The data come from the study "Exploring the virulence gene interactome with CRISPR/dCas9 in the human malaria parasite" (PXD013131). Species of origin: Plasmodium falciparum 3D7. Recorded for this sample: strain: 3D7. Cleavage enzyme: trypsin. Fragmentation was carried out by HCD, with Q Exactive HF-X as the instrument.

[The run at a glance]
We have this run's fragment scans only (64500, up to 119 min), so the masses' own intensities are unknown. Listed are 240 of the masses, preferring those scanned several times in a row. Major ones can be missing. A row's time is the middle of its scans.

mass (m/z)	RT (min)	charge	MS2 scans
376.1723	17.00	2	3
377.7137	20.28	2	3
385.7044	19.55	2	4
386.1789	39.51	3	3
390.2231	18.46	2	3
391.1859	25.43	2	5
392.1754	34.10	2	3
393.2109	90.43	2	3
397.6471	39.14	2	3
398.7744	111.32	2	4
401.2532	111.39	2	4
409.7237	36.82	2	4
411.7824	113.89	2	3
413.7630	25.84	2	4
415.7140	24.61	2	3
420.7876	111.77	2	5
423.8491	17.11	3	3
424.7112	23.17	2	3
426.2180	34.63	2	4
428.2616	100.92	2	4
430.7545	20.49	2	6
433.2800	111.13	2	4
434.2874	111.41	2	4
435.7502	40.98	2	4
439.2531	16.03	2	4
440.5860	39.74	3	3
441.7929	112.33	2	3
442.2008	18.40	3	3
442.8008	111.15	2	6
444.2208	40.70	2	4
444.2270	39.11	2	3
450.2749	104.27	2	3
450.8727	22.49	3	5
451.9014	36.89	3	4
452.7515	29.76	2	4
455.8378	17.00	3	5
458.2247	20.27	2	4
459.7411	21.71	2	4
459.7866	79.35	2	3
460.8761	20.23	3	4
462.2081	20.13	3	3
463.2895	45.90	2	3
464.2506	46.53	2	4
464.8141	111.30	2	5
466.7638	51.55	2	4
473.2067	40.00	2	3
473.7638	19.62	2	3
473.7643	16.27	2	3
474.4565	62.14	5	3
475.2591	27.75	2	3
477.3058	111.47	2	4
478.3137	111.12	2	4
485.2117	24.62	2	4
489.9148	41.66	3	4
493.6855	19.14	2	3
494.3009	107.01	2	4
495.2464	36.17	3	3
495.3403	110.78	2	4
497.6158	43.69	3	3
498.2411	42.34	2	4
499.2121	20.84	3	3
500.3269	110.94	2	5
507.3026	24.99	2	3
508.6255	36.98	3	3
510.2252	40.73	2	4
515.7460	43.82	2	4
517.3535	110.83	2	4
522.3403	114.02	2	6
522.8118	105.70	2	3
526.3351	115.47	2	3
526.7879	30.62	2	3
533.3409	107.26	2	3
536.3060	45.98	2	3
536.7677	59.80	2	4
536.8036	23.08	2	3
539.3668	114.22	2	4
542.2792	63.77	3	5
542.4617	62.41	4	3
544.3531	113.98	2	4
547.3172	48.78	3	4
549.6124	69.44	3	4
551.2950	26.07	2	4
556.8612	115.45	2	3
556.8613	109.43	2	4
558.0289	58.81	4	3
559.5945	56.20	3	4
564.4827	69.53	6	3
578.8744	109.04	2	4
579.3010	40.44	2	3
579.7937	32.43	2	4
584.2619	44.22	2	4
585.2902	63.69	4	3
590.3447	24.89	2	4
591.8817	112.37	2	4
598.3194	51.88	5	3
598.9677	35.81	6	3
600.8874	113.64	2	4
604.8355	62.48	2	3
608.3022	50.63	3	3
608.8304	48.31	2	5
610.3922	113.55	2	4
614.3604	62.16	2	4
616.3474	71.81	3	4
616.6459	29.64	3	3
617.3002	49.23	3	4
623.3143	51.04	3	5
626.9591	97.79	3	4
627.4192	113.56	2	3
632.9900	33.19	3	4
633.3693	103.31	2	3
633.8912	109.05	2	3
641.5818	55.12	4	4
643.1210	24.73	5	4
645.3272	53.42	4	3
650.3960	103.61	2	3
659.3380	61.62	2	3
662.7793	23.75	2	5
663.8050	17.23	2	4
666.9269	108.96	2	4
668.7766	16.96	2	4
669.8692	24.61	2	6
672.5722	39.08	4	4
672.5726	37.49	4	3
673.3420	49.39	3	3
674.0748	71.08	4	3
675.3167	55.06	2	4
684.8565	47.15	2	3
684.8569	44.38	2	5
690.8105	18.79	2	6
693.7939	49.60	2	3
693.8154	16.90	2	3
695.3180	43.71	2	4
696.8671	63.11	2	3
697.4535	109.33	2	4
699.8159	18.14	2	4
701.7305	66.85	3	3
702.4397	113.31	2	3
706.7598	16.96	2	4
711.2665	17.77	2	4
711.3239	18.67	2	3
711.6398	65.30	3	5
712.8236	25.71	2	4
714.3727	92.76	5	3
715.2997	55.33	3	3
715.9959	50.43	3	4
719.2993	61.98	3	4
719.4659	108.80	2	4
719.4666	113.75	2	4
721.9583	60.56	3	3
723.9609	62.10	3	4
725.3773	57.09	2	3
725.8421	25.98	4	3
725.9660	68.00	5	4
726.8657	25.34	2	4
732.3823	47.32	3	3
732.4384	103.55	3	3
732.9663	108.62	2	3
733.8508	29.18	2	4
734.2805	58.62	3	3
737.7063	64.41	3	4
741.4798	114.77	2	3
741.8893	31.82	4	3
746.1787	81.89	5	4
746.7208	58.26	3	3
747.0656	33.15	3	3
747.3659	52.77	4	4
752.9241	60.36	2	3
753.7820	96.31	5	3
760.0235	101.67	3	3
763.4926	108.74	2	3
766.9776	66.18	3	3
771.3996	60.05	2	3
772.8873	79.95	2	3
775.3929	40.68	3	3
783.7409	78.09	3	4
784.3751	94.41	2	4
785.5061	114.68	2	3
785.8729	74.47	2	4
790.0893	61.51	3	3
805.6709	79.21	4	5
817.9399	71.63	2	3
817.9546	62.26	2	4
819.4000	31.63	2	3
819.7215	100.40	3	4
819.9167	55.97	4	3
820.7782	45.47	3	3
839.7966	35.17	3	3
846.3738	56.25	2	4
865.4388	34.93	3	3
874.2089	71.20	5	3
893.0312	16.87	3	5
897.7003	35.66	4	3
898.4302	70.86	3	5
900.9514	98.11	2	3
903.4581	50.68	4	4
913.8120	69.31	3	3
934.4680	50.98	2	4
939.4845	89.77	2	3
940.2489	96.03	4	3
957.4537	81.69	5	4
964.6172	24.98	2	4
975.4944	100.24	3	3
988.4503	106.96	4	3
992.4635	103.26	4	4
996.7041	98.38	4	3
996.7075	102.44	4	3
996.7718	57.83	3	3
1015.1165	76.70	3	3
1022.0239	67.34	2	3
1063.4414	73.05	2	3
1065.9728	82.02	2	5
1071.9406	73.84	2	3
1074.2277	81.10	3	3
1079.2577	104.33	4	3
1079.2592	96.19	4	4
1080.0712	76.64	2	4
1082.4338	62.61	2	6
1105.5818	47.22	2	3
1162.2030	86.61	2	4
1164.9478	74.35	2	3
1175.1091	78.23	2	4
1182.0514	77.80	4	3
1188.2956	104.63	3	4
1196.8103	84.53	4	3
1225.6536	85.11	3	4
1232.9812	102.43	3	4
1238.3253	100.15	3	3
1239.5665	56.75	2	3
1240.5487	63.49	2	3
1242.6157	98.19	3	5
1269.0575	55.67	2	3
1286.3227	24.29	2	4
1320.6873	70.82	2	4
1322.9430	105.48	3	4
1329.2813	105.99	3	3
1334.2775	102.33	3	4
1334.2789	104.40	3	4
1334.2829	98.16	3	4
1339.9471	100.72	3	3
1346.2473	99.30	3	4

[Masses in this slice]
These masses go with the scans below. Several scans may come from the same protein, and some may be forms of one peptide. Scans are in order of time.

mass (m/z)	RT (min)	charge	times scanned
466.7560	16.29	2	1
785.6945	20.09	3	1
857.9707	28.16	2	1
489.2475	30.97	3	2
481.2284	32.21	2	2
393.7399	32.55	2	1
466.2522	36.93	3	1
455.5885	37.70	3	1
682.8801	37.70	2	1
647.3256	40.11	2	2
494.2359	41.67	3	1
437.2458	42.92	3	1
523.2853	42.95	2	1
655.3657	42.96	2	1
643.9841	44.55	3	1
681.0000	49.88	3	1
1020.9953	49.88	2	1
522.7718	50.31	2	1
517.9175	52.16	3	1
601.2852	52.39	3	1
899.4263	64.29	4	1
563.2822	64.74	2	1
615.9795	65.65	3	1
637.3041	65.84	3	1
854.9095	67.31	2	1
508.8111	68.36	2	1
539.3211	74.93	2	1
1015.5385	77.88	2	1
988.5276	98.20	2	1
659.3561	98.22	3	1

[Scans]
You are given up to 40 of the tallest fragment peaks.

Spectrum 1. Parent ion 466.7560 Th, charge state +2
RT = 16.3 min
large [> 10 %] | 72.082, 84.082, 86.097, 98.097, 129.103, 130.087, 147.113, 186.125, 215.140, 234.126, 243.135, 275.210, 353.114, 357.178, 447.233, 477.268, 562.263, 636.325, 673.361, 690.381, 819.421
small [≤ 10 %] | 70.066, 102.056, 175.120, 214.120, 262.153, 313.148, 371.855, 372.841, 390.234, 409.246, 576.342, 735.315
Labelled peaks: 147.113 (y1), 275.210 (y2), 390.234 (y3), 477.268 (y4), 576.342 (y5), 690.381 (y6), 819.421 (y7), 243.135 (b2), 357.178 (b3), 129.103 (y1-H2O), 130.087 (y1-NH3), 673.361 (y6-NH3), 215.140 (a2), 186.125 (NV-CO internal), 214.120 (NV internal), 72.082 (imm(V)), 84.082 (imm(K-NH3)), 86.097 (imm(L/I)), 102.056 (imm(E))
Top candidate: LENVSDKK 0.99
Source protein: Vesicle-associated membrane protein, putative (PF3D7_1439800, Q8IL71)

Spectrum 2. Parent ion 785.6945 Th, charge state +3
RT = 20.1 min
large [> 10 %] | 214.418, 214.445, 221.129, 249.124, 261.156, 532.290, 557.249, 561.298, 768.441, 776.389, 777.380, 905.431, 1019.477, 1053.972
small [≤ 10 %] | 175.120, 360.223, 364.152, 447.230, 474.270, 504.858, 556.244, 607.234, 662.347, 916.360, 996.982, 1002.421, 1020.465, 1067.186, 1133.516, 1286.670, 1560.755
Labelled peaks: 261.156 (y2), 360.223 (y3), 474.270 (y4), 561.298 (y5), 662.347 (y6), 776.389 (y7), 905.431 (y8), 1019.477 (y9), 1133.516 (y10), 1053.972 (y18²⁺), 249.124 (b2), 364.152 (b3), 607.234 (b5), 221.129 (a2)
Top candidate: TFDNEKEKETNNENTSNVNK 0.99
Source protein: Uncharacterized protein PF3D7_1120000 (PF11_0207, Q8IIG7)

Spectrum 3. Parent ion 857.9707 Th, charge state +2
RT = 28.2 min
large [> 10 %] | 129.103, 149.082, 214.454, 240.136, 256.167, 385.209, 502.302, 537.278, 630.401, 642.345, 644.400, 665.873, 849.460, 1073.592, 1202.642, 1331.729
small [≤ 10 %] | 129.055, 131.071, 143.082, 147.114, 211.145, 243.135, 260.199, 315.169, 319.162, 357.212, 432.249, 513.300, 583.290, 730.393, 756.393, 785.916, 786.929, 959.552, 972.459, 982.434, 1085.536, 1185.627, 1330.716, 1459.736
Labelled peaks: 147.114 (y1), 260.199 (y2), 502.302 (y4), 630.401 (y5), 959.552 (y8), 1073.592 (y9), 1202.642 (y10), 1330.716 (y11), 665.873 (y11²⁺), 730.393 (y12²⁺), 786.929 (y13²⁺), 143.082 (b2), 256.167 (b3), 385.209 (b4), 513.300 (b5), 642.345 (b6), 756.393 (b7), 972.459 (b9), 1085.536 (b10), 129.103 (y1-H2O), 1185.627 (y10-NH3), 357.212 (a4), 849.460 (parent-NH3²⁺), 243.135 (LE internal), 1331.729 (y11 iso1)
Top candidate: AALEKENESLKNQLK 0.99
Source protein: Vesicle-associated membrane protein, putative (PF3D7_1439800, Q8IL71)

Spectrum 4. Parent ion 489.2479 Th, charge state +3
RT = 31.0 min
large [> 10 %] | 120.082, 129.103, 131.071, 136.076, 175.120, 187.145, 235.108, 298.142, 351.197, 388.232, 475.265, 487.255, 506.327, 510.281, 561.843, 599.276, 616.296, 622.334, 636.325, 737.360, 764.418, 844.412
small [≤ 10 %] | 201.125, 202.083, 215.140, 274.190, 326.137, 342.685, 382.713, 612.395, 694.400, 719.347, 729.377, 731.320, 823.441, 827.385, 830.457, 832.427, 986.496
Labelled peaks: 175.120 (y1), 274.190 (y2), 388.232 (y3), 475.265 (y4), 622.334 (y5), 737.360 (y6), 129.103 (b2²⁺), 616.296 (b5), 729.377 (b6), 844.412 (b7), 719.347 (y6-H2O), 599.276 (b5-NH3), 827.385 (b7-NH3), 202.083 (SN internal), 235.108 (FS internal), 120.082 (imm(F))
Top candidate: KKEDDLDFSNVR 0.99
Source protein: Uncharacterized protein PF3D7_1120000 (PF11_0207, Q8IIG7)

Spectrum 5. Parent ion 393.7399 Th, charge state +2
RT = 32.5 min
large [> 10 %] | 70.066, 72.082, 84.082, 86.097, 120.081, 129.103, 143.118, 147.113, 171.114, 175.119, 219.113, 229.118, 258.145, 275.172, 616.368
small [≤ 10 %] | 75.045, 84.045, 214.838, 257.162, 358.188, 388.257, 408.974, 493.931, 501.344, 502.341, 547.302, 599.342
Labelled peaks: 147.113 (y1), 275.172 (y2), 388.257 (y3), 616.368 (y5), 171.114 (b2), 129.103 (y1-H2O), 257.162 (y2-H2O), 258.145 (y2-NH3), 599.342 (y5-NH3), 143.118 (a2), 229.118 (ID internal), 84.045 (imm(Q-NH3)), 84.082 (imm(K-NH3)), 86.097 (imm(L/I))
Top candidate: LGIDIQK 0.70
Source protein: Uncharacterized protein (PF3D7_1117900, Q8III9), if the peptide is right

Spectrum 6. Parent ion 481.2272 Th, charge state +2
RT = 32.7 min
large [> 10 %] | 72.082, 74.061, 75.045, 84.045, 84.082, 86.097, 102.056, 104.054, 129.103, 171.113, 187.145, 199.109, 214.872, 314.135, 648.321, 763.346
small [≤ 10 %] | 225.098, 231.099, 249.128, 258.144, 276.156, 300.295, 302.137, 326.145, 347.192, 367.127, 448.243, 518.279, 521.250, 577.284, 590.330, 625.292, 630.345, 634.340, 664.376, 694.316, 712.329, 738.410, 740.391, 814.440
Labelled peaks: 249.128 (y2), 225.098 (b2), 326.145 (b3), 625.292 (b6), 712.329 (b7), 694.316 (b7-H2O), 72.082 (imm(V)), 74.061 (imm(T)), 84.045 (imm(E-H2O)), 86.097 (imm(L/I)), 102.056 (imm(E)), 104.054 (imm(M))
Top candidate: SHTIEGSMV at M+1 0.60
Source protein: CCAAT-box DNA binding protein subunit B (PF3D7_0618000, C6KT20), if the peptide is right

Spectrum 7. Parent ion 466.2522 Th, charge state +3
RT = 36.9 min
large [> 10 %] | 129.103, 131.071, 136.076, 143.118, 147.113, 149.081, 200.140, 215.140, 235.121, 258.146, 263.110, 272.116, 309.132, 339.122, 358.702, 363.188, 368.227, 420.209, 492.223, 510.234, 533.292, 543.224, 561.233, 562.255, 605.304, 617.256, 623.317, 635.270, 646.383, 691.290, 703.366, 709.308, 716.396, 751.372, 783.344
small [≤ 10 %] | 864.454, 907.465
Labelled peaks: 147.113 (y1), 363.188 (y3), 420.209 (y4), 533.292 (y5), 646.383 (y6), 235.121 (b2), 510.234 (b5), 623.317 (b6), 751.372 (b7), 864.454 (b8), 129.103 (y1-H2O), 258.146 (y2-H2O), 492.223 (b5-H2O), 605.304 (b6-H2O)
Top candidate: HPSSTLQILGSEK 0.99
Source protein: Nucleolar protein 5, putative (PF3D7_1008800, Q8IJV7)

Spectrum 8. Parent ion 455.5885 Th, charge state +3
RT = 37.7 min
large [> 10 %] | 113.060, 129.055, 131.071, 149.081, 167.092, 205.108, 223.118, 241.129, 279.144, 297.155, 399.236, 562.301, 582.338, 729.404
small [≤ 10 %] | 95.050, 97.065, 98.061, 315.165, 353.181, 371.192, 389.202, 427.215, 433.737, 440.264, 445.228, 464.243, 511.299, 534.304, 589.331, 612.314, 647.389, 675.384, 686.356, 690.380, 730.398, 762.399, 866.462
Labelled peaks: 589.331 (y5), 690.380 (y6), 399.236 (b3), 562.301 (b4), 675.384 (b5), 534.304 (a4), 647.389 (a5)
Top candidate: RLEYITSNLQK 0.90
Source protein: Nucleolar protein 5, putative (PF3D7_1008800, Q8IJV7)

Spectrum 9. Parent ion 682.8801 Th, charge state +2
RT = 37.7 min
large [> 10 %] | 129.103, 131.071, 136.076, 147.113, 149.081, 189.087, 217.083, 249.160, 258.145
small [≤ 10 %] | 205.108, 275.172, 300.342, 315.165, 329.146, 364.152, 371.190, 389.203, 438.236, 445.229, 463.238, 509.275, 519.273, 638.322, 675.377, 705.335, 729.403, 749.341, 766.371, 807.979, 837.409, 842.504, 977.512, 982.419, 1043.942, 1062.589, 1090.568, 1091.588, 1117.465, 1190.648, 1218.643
Labelled peaks: 147.113 (y1), 275.172 (y2), 675.377 (b5), 977.512 (b8), 1090.568 (b9), 1218.643 (b10), 129.103 (y1-H2O), 258.145 (y2-NH3), 1190.648 (y10-H2O), 1062.589 (a9), 189.087 (TS internal), 315.165 (SNL internal), 136.076 (imm(Y))
Top candidate: RLEYITSNLQK 0.90
Source protein: Nucleolar protein 5, putative (PF3D7_1008800, Q8IJV7)

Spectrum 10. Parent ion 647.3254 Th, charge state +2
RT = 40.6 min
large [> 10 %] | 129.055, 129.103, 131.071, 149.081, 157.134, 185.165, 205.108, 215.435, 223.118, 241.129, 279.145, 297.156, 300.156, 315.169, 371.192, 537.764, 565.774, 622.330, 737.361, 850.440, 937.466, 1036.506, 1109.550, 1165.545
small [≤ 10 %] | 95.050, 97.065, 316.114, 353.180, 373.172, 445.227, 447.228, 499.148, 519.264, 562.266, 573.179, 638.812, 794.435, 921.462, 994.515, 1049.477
Labelled peaks: 622.330 (y5), 737.361 (y6), 850.440 (y7), 1036.506 (y9), 1165.545 (y10), 373.172 (b3), 638.812 (parent-NH3²⁺)
Top candidate: KEDALDFSNVR 0.90
Source protein: Uncharacterized protein PF3D7_1120000 (PF11_0207, Q8IIG7)

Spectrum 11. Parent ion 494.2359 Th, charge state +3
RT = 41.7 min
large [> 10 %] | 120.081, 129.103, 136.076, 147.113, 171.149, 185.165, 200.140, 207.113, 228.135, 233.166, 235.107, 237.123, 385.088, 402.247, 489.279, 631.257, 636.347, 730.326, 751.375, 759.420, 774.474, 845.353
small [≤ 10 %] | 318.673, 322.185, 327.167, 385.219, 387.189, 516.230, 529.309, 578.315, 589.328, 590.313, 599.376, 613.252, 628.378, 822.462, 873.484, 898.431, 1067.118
Labelled peaks: 402.247 (y3), 489.279 (y4), 636.347 (y5), 751.375 (y6), 387.189 (b3), 516.230 (b4), 631.257 (b5), 730.326 (b6), 845.353 (b7), 385.219 (y3-NH3), 613.252 (b5-H2O), 200.140 (NL-CO internal), 207.113 (FS-CO internal), 228.135 (NL internal), 235.107 (FS internal), 120.081 (imm(F))
Top candidate: KEEEDVDFSNLR 0.99
Source protein: Uncharacterized protein PF3D7_1120000 (PF11_0207, Q8IIG7)

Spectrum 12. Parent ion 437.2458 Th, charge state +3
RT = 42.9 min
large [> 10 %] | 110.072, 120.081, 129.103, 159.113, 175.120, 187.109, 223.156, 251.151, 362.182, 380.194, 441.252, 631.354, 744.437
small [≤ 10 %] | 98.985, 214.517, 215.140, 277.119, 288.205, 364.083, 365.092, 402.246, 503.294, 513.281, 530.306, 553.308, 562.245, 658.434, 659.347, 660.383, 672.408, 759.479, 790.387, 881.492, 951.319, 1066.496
Labelled peaks: 175.120 (y1), 288.205 (y2), 402.246 (y3), 503.294 (y4), 631.354 (y6), 744.437 (y7), 881.492 (y8), 441.252 (y8²⁺), 187.109 (b2), 553.308 (y10-H2O²⁺), 159.113 (a2), 223.156 (IH-CO internal), 251.151 (IH internal), 362.182 (EIH-H2O internal), 380.194 (EIH internal), 110.072 (imm(H))
Top candidate: SVEIHIGATNIR 0.99
Source protein: CCAAT-box DNA binding protein subunit B (PF3D7_0618000, C6KT20)

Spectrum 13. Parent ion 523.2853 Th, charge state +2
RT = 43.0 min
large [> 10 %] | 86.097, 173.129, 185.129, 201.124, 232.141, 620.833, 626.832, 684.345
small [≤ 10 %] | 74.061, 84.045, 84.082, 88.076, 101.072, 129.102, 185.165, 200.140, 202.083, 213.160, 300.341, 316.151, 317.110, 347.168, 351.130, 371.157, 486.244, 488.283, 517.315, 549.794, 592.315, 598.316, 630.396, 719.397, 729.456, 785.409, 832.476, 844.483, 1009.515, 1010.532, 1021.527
Labelled peaks: 517.315 (y5), 630.396 (y6), 729.456 (y7), 844.483 (y8), 202.083 (b2), 317.110 (b3), 74.061 (imm(T)), 86.097 (imm(L/I))
Top candidate: SNDVITLGAR 0.90
Source protein: Uncharacterized protein PF3D7_1120000 (PF11_0207, Q8IIG7)

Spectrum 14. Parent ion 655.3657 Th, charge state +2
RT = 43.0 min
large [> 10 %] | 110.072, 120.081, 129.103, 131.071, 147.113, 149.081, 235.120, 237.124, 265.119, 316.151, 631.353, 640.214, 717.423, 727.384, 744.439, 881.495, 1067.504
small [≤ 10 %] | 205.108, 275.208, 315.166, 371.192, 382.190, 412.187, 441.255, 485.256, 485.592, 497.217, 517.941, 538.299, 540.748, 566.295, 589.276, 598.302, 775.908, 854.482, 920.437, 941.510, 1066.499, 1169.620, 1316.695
The same neutral mass as scan 12, in a different charge state and at about the same time. Shared peaks include scan 12's y6, y7, y8 and y8²⁺.
Labelled peaks: 631.353 (y6), 744.439 (y7), 881.495 (y8), 441.255 (y8²⁺), 316.151 (b3), 566.295 (b5), 538.299 (a5), 110.072 (imm(H))
Top candidate: SVEIHIGATNIR 0.90
Source protein: CCAAT-box DNA binding protein subunit B (PF3D7_0618000, C6KT20)

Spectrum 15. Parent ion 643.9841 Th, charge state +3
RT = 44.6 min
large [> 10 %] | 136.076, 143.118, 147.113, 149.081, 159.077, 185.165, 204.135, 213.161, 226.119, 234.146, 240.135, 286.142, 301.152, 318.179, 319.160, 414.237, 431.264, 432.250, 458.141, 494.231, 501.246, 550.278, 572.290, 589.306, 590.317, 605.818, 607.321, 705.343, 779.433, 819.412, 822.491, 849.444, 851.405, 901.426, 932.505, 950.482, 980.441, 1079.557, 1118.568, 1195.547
Labelled peaks: 147.113 (y1), 234.146 (y2), 494.231 (y4), 607.321 (y5), 849.444 (y7), 950.482 (y8), 1079.557 (y9), 901.426 (y15²⁺), 589.306 (b5), 851.405 (b7), 980.441 (b8), 1195.547 (b10), 932.505 (y8-H2O), 501.246 (b4-NH3), 572.290 (b5-NH3)
Top candidate: KFQNAFDETNKLMESK 0.99
Source protein: Nucleolar protein 5, putative (PF3D7_1008800, Q8IJV7)

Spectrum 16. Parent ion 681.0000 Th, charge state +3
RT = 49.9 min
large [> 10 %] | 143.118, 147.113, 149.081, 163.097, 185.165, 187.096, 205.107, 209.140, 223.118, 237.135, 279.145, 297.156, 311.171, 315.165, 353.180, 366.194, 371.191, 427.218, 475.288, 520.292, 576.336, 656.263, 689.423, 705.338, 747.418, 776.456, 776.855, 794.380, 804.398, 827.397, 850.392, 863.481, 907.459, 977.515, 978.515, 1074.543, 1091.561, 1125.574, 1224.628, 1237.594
Labelled peaks: 147.113 (y1), 475.288 (y4), 576.336 (y5), 689.423 (y6), 776.456 (y7), 863.481 (y8), 977.515 (y9), 1091.561 (y10), 1074.543 (y10-NH3), 1237.594 (y11-NH3), 656.263 (b6-H2O)
Top candidate: NSEQNTIYNNSSITNTIK 0.90
Source protein: CCAAT-box DNA binding protein subunit B (PF3D7_0618000, C6KT20)

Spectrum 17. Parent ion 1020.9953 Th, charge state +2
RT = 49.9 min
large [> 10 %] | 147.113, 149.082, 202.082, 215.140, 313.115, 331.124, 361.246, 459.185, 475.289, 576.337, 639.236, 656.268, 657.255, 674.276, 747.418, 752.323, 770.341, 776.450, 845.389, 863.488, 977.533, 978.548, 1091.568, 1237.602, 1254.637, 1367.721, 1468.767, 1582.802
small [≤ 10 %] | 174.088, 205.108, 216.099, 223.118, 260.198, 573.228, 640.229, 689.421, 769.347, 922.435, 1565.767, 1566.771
The same neutral mass as scan 16, at another charge and at about the same time. Recurring here: that scan's y1, y4, y5, y6, y7, y8, y9 and y10.
Labelled peaks: 147.113 (y1), 260.198 (y2), 361.246 (y3), 475.289 (y4), 576.337 (y5), 689.421 (y6), 776.450 (y7), 863.488 (y8), 977.533 (y9), 1091.568 (y10), 1254.637 (y11), 1367.721 (y12), 1468.767 (y13), 1582.802 (y14), 202.082 (b2), 331.124 (b3), 459.185 (b4), 573.228 (b5), 674.276 (b6), 1237.602 (y11-NH3), 313.115 (b3-H2O), 656.268 (b6-H2O), 657.255 (b6-NH3), 769.347 (b7-H2O), 174.088 (a2), 215.140 (TI internal), 216.099 (NT internal)
Top candidate: NSEQNTIYNNSSITNTIK 0.99
Source protein: CCAAT-box DNA binding protein subunit B (PF3D7_0618000, C6KT20)

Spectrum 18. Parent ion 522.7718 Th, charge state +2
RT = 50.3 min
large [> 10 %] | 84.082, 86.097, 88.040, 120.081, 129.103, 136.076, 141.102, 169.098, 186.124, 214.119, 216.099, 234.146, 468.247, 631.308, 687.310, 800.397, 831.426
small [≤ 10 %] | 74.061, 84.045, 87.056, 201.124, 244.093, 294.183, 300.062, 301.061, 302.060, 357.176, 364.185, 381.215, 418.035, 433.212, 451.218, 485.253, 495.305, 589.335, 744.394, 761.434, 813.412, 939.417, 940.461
Labelled peaks: 234.146 (y2), 381.215 (y3), 468.247 (y4), 631.308 (y5), 744.394 (y6), 831.426 (y7), 214.119 (b2), 129.103 (y1-H2O), 364.185 (y3-NH3), 451.218 (y4-NH3), 813.412 (y7-H2O), 87.056 (a1), 186.124 (a2), 201.124 (SL internal), 84.082 (imm(K-NH3)), 86.097 (imm(L/I)), 120.081 (imm(F)), 136.076 (imm(Y))
Top candidate: NVSLYSFSK 0.99
Source protein: Nucleolar protein 5, putative (PF3D7_1008800, Q8IJV7)

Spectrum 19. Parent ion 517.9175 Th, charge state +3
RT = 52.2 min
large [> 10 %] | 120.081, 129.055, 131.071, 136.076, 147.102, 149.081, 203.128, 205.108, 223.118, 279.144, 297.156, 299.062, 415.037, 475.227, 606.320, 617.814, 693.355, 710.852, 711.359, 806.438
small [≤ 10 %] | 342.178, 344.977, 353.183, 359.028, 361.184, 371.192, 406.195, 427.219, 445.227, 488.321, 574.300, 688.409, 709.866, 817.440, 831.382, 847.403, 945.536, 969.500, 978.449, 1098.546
Labelled peaks: 361.184 (y3), 475.227 (y4), 574.300 (y5), 617.814 (y10²⁺), 710.852 (y11²⁺), 831.382 (b6), 978.449 (b7), 120.081 (imm(F)), 711.359 (y11²⁺ iso1)
Top candidate: MWIRDEFVNGER 0.90
Source protein: Glycerol-3-phosphate dehydrogenase [NAD(+)] (PF3D7_1216200, Q8I5P5)

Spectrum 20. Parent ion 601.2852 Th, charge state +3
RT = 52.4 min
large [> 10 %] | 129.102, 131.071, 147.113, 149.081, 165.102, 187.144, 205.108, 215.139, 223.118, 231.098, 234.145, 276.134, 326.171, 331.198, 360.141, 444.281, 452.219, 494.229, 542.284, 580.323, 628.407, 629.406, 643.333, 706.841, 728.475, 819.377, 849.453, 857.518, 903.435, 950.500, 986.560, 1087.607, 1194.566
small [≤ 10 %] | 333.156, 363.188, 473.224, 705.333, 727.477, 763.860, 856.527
Relative to scan 15, the neutral mass is about 128.10 Da lighter. Recurring here: scan 15's y1, y2, y4, y7 and y8.
Labelled peaks: 147.113 (y1), 234.145 (y2), 363.188 (y3), 494.229 (y4), 849.453 (y7), 950.500 (y8), 1194.566 (y10), 706.841 (y12²⁺), 763.860 (y13²⁺), 276.134 (b2), 129.102 (y1-H2O), 333.156 (NAF internal)
Top candidate: FQNAFDETNKLMESK 0.99
Source protein: Nucleolar protein 5, putative (PF3D7_1008800, Q8IJV7)
Likely co-fragmented peptide: ITEEVAIIPSK, charge 2, m/z 600.35; its peaks: 215.139 (b2), 331.198 (y3), 444.281 (y4), 473.224 (b4), 628.407 (y6), 643.333 (b6), 727.477 (y7)

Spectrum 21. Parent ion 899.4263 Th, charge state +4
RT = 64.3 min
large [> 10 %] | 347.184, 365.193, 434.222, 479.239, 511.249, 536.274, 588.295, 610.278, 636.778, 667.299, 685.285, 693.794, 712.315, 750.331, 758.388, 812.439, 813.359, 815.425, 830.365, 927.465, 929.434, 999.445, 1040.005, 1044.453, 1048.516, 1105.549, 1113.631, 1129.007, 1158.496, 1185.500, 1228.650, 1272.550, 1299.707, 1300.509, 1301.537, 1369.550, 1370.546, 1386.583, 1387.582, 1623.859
Labelled peaks: 434.222 (y3), 588.295 (y5), 758.388 (y7), 815.425 (y8), 1113.631 (y11), 1228.650 (y12), 1299.707 (y13), 1623.859 (y16), 812.439 (y16²⁺), 927.465 (y18²⁺), 1048.516 (y20²⁺), 365.193 (b3), 479.239 (b4), 610.278 (b5), 667.299 (b6), 830.365 (b7), 929.434 (b8), 1044.453 (b9), 1158.496 (b10), 1272.550 (b11), 636.778 (b11²⁺), 1386.583 (b12), 693.794 (b12²⁺), 750.331 (b13²⁺), 1040.005 (y20-NH3²⁺), 347.184 (b3-H2O), 1369.550 (b12-NH3), 685.285 (b12-NH3²⁺), 511.249 (PNLAD internal), 1370.546 (b12-NH3 iso1), 1387.582 (b12 iso1)
Top candidate: NIHNMGYVDNNNINQDDPNLADGLKGGLPGMQR 0.99
Source protein: Vesicle-associated membrane protein, putative (PF3D7_1439800, Q8IL71)

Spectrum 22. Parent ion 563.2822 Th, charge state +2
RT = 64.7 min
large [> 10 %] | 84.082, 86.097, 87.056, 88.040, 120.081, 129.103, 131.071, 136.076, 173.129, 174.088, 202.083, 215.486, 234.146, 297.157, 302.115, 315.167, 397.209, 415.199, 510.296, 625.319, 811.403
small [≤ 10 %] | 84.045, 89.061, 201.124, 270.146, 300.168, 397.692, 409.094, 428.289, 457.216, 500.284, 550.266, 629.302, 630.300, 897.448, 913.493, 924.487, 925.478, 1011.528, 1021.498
Labelled peaks: 234.146 (y2), 397.209 (y3), 510.296 (y4), 625.319 (y5), 811.403 (y6), 924.487 (y7), 1011.528 (y8), 202.083 (b2), 315.167 (b3), 129.103 (y1-H2O), 397.692 (y6-NH3²⁺), 297.157 (b3-H2O), 87.056 (a1), 174.088 (a2), 173.129 (SI-CO internal), 201.124 (SI internal), 302.115 (WD internal), 415.199 (IWD internal), 84.082 (imm(K-NH3)), 86.097 (imm(L/I)), 88.040 (imm(D)), 136.076 (imm(Y))
Top candidate: NSIWDIYSK 0.99
Source protein: Uncharacterized protein (PF3D7_1332200, A0A5K1K8U2)

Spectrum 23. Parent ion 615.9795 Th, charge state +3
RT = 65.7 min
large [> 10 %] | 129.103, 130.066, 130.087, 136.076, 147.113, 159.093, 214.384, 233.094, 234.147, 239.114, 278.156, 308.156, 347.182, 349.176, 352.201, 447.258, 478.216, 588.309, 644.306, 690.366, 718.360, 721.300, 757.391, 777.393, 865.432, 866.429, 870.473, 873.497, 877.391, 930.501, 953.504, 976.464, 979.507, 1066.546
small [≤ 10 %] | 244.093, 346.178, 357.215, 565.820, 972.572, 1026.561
Labelled peaks: 147.113 (y1), 234.147 (y2), 349.176 (y3), 478.216 (y4), 721.300 (y6), 877.391 (y8), 976.464 (y9), 239.114 (b2), 352.201 (b3), 644.306 (b5), 757.391 (b6), 870.473 (b7), 1026.561 (b9), 129.103 (y1-H2O), 130.087 (y1-NH3), 244.093 (NE internal), 136.076 (imm(Y))
Top candidate: THLYELLVGVNEEDSK 0.99
Source protein: Nucleolar protein 5, putative (PF3D7_1008800, Q8IJV7)

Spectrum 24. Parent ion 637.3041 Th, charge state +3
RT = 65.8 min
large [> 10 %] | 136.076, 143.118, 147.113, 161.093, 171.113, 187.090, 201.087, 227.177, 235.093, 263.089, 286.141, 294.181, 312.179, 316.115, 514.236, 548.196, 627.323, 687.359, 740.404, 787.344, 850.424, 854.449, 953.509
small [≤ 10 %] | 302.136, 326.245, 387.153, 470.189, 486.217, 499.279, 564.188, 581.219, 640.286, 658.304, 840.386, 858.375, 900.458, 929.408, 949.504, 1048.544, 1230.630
Labelled peaks: 312.179 (y2), 514.236 (y4), 627.323 (y5), 740.404 (y6), 854.449 (y7), 953.509 (y8), 1230.630 (y10), 263.089 (b2), 235.093 (a2), 227.177 (IL internal), 136.076 (imm(Y))
Top candidate: MMITSDNYVNILSDHR at M+1 0.99
Source protein: Uncharacterized protein (PF3D7_1332200, A0A5K1K8U2)

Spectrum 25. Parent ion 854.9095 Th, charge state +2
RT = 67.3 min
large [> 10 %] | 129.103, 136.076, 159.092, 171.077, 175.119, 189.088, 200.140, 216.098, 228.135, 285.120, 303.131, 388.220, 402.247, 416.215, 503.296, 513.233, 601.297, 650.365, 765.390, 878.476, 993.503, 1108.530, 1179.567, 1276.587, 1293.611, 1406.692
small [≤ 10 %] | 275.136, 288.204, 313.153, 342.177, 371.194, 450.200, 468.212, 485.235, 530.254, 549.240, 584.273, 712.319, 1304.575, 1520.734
Labelled peaks: 175.119 (y1), 288.204 (y2), 402.247 (y3), 503.296 (y4), 650.365 (y5), 765.390 (y6), 878.476 (y7), 993.503 (y8), 1108.530 (y9), 1179.567 (y10), 1293.611 (y11), 1406.692 (y12), 1520.734 (y13), 189.088 (b2), 303.131 (b3), 416.215 (b4), 530.254 (b5), 601.297 (b6), 1276.587 (y11-NH3), 171.077 (b2-H2O), 285.120 (b3-H2O), 513.233 (b5-NH3), 584.273 (b6-NH3), 275.136 (a3), 388.220 (a4), 200.140 (NL-CO internal), 216.098 (TN internal), 228.135 (NL internal), 342.177 (NLN internal)
Top candidate: STNLNADDIDFTNLR 0.99
Source protein: Uncharacterized protein PF3D7_1120000 (PF11_0207, Q8IIG7)

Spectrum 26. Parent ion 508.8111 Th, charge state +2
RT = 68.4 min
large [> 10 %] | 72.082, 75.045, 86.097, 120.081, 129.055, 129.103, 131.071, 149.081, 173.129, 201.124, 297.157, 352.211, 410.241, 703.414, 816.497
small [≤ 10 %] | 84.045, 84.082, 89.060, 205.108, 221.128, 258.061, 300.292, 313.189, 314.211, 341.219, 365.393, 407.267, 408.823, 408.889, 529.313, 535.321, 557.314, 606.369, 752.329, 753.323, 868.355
Labelled peaks: 407.267 (y3), 535.321 (y4), 606.369 (y5), 703.414 (y6), 352.211 (y6²⁺), 816.497 (y7), 201.124 (b2), 314.211 (b3), 129.103 (y1-H2O), 173.129 (a2), 297.157 (PAQ internal), 313.189 (AQL internal), 410.241 (LPAQ internal), 84.045 (imm(Q-NH3)), 84.082 (imm(K-NH3)), 86.097 (imm(L/I)), 120.081 (imm(F))
Top candidate: SILPAQLFK 0.99
Source protein: Uncharacterized protein (PF3D7_1332200, A0A5K1K8U2)

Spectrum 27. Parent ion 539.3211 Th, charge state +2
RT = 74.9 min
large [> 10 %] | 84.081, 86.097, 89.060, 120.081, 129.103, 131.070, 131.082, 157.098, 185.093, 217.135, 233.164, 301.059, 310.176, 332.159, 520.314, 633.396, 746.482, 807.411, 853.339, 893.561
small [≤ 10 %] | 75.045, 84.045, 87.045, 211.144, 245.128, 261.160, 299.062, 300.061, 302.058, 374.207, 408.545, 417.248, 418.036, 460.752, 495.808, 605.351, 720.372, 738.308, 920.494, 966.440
Labelled peaks: 310.176 (y2), 520.314 (y4), 633.396 (y5), 746.482 (y6), 893.561 (y7), 495.808 (y8²⁺), 185.093 (b2), 332.159 (b3), 129.103 (y1-H2O), 157.098 (a2), 211.144 (LP internal), 217.135 (PF-CO internal), 233.164 (FL-CO internal), 245.128 (PF internal), 261.160 (FL internal), 374.207 (PLY internal), 84.081 (imm(K-NH3)), 86.097 (imm(L/I)), 120.081 (imm(F))
Top candidate: SPFLLPLYK 0.99
Source protein: Palmitoyltransferase (PF3D7_1321400, Q8IEA0)

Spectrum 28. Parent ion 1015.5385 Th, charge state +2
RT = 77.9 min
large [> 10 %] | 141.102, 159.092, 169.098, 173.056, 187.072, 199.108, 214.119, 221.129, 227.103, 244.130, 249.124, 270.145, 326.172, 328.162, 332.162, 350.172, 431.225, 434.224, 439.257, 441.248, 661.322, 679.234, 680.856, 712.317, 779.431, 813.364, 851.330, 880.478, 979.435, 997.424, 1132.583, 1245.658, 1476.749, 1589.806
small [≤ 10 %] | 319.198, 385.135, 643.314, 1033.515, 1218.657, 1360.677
Labelled peaks: 1218.657 (y10), 1476.749 (y12), 214.119 (b2), 328.162 (b3), 441.248 (b4)
Top candidate: NVNLLEETTEEIQKEIK 0.90
Source protein: Nucleolar protein 5, putative (PF3D7_1008800, Q8IJV7)

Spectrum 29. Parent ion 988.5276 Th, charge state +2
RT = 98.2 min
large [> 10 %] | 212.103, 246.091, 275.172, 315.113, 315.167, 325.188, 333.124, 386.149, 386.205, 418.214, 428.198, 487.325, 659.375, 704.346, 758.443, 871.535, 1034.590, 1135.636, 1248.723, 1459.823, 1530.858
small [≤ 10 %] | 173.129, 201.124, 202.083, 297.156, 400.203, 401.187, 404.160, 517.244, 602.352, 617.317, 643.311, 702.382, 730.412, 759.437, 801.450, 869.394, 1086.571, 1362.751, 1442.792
Labelled peaks: 275.172 (y3), 487.325 (y5), 602.352 (y6), 659.375 (y7), 758.443 (y8), 871.535 (y9), 1034.590 (y10), 1135.636 (y11), 1248.723 (y12), 1459.823 (y14), 730.412 (y14²⁺), 1530.858 (y15), 246.091 (b2), 333.124 (b3), 517.244 (b5), 201.124 (y2-NH3), 1442.792 (y14-NH3), 315.113 (b3-H2O), 428.198 (b4-H2O), 202.083 (NS internal), 212.103 (PN internal), 297.156 (NSI-H2O internal), 315.167 (NSI internal), 325.188 (PNL internal), 386.205 (NSIA internal), 702.382 (PNLTYL internal)
Top candidate: MNSIAPNLTYLVGDLVGAK 0.99
Source protein: Nucleolar protein 5, putative (PF3D7_1008800, Q8IJV7)

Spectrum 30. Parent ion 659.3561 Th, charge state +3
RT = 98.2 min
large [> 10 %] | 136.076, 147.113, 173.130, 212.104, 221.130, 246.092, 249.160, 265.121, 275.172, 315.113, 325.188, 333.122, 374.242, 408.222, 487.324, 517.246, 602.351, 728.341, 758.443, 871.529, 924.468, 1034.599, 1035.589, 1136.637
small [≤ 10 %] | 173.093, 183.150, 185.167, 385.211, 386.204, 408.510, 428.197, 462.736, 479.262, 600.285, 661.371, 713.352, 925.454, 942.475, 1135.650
Same neutral mass as scan 29, in a different charge state and at about the same time. Recurring here: scan 29's b5, y3, y5, y6, y8, y9, y10 and y11.
Labelled peaks: 147.113 (y1), 275.172 (y3), 374.242 (y4), 487.324 (y5), 602.351 (y6), 758.443 (y8), 871.529 (y9), 1034.599 (y10), 1135.650 (y11), 246.092 (b2), 333.122 (b3), 517.246 (b5), 728.341 (b7), 942.475 (b9), 315.113 (b3-H2O), 428.197 (b4-H2O), 924.468 (b9-H2O), 925.454 (b9-NH3), 212.104 (PN internal), 265.121 (TY internal), 325.188 (PNL internal), 385.211 (LVGD internal), 386.204 (NSIA internal), 136.076 (imm(Y))
Top candidate: MNSIAPNLTYLVGDLVGAK 0.99
Source protein: Nucleolar protein 5, putative (PF3D7_1008800, Q8IJV7)

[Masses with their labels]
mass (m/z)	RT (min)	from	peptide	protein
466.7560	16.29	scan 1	LENVSDKK	Vesicle-associated membrane protein, putative (Q8IL71)
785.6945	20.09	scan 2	TFDNEKEKETNNENTSNVNK	PF11_0207
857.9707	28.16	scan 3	AALEKENESLKNQLK	Vesicle-associated membrane protein, putative (Q8IL71)
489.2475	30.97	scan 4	KKEDDLDFSNVR	PF11_0207
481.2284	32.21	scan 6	SHTIEGSMV at M+1 (uncertain)	CCAAT-box DNA binding protein subunit B (C6KT20), if the peptide is right
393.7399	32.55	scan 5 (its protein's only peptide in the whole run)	LGIDIQK (uncertain)	Uncharacterized protein (Q8III9), if the peptide is right (rests on one peptide)
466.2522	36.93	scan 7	HPSSTLQILGSEK	Nucleolar protein 5, putative (Q8IJV7)
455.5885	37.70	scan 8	RLEYITSNLQK	Nucleolar protein 5, putative (Q8IJV7)
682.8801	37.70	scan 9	RLEYITSNLQK	Nucleolar protein 5, putative (Q8IJV7)
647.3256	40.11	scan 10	KEDALDFSNVR	PF11_0207
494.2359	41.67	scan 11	KEEEDVDFSNLR	PF11_0207
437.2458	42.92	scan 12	SVEIHIGATNIR	CCAAT-box DNA binding protein subunit B (C6KT20)
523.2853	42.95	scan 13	SNDVITLGAR	PF11_0207
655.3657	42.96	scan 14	SVEIHIGATNIR	CCAAT-box DNA binding protein subunit B (C6KT20)
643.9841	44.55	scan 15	KFQNAFDETNKLMESK	Nucleolar protein 5, putative (Q8IJV7)
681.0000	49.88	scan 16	NSEQNTIYNNSSITNTIK	CCAAT-box DNA binding protein subunit B (C6KT20)
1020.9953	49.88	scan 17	NSEQNTIYNNSSITNTIK	CCAAT-box DNA binding protein subunit B (C6KT20)
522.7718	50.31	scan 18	NVSLYSFSK	Nucleolar protein 5, putative (Q8IJV7)
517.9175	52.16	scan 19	MWIRDEFVNGER	Glycerol-3-phosphate dehydrogenase [NAD(+)] (Q8I5P5)
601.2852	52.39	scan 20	FQNAFDETNKLMESK	Nucleolar protein 5, putative (Q8IJV7)
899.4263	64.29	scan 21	NIHNMGYVDNNNINQDDPNLADGLKGGLPGMQR	Vesicle-associated membrane protein, putative (Q8IL71)
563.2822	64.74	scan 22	NSIWDIYSK	Uncharacterized protein (A0A5K1K8U2)
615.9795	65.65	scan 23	THLYELLVGVNEEDSK	Nucleolar protein 5, putative (Q8IJV7)
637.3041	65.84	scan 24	MMITSDNYVNILSDHR at M+1	Uncharacterized protein (A0A5K1K8U2)
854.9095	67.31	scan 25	STNLNADDIDFTNLR	PF11_0207
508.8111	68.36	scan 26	SILPAQLFK	Uncharacterized protein (A0A5K1K8U2)
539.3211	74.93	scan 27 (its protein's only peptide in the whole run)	SPFLLPLYK	Palmitoyltransferase (Q8IEA0) (rests on one peptide)
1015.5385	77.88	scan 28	NVNLLEETTEEIQKEIK	Nucleolar protein 5, putative (Q8IJV7)
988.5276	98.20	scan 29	MNSIAPNLTYLVGDLVGAK	Nucleolar protein 5, putative (Q8IJV7)
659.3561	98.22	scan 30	MNSIAPNLTYLVGDLVGAK	Nucleolar protein 5, putative (Q8IJV7)

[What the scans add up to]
- Scans 1, 3 and 21: 3 peptides of Vesicle-associated membrane protein, putative (PF3D7_1439800, Q8IL71). These scans cover residues 28-35, 145-177 and 194-208 of its 241 residues.
- Scans 2, 4, 10, 11, 13 and 25: 6 peptides of Uncharacterized protein PF3D7_1120000 (PF11_0207, Q8IIG7). These scans cover residues 62-81, 95-104, 109-123, 155-166, 183-194 and 268-278 of its 1070 residues.
- Scans 7, 8, 9, 15, 18, 20, 23, 28, 29 and 30: 8 peptides of Nucleolar protein 5, putative (PF3D7_1008800, Q8IJV7). These scans cover residues 42-50, 53-68, 124-139, 222-238, 282-300, 314-326 and 397-407 of its 469 residues.
- Scans 12, 14, 16 and 17: 2 peptides of CCAAT-box DNA binding protein subunit B (PF3D7_0618000, C6KT20). These scans cover residues 373-390 and 549-560 of its 795 residues. Scan 6 may belong here too.
- Scans 22, 24 and 26: 3 peptides of Uncharacterized protein (PF3D7_1332200, A0A5K1K8U2). These scans cover residues 237-252, 430-438 and 462-470 of its 1001 residues.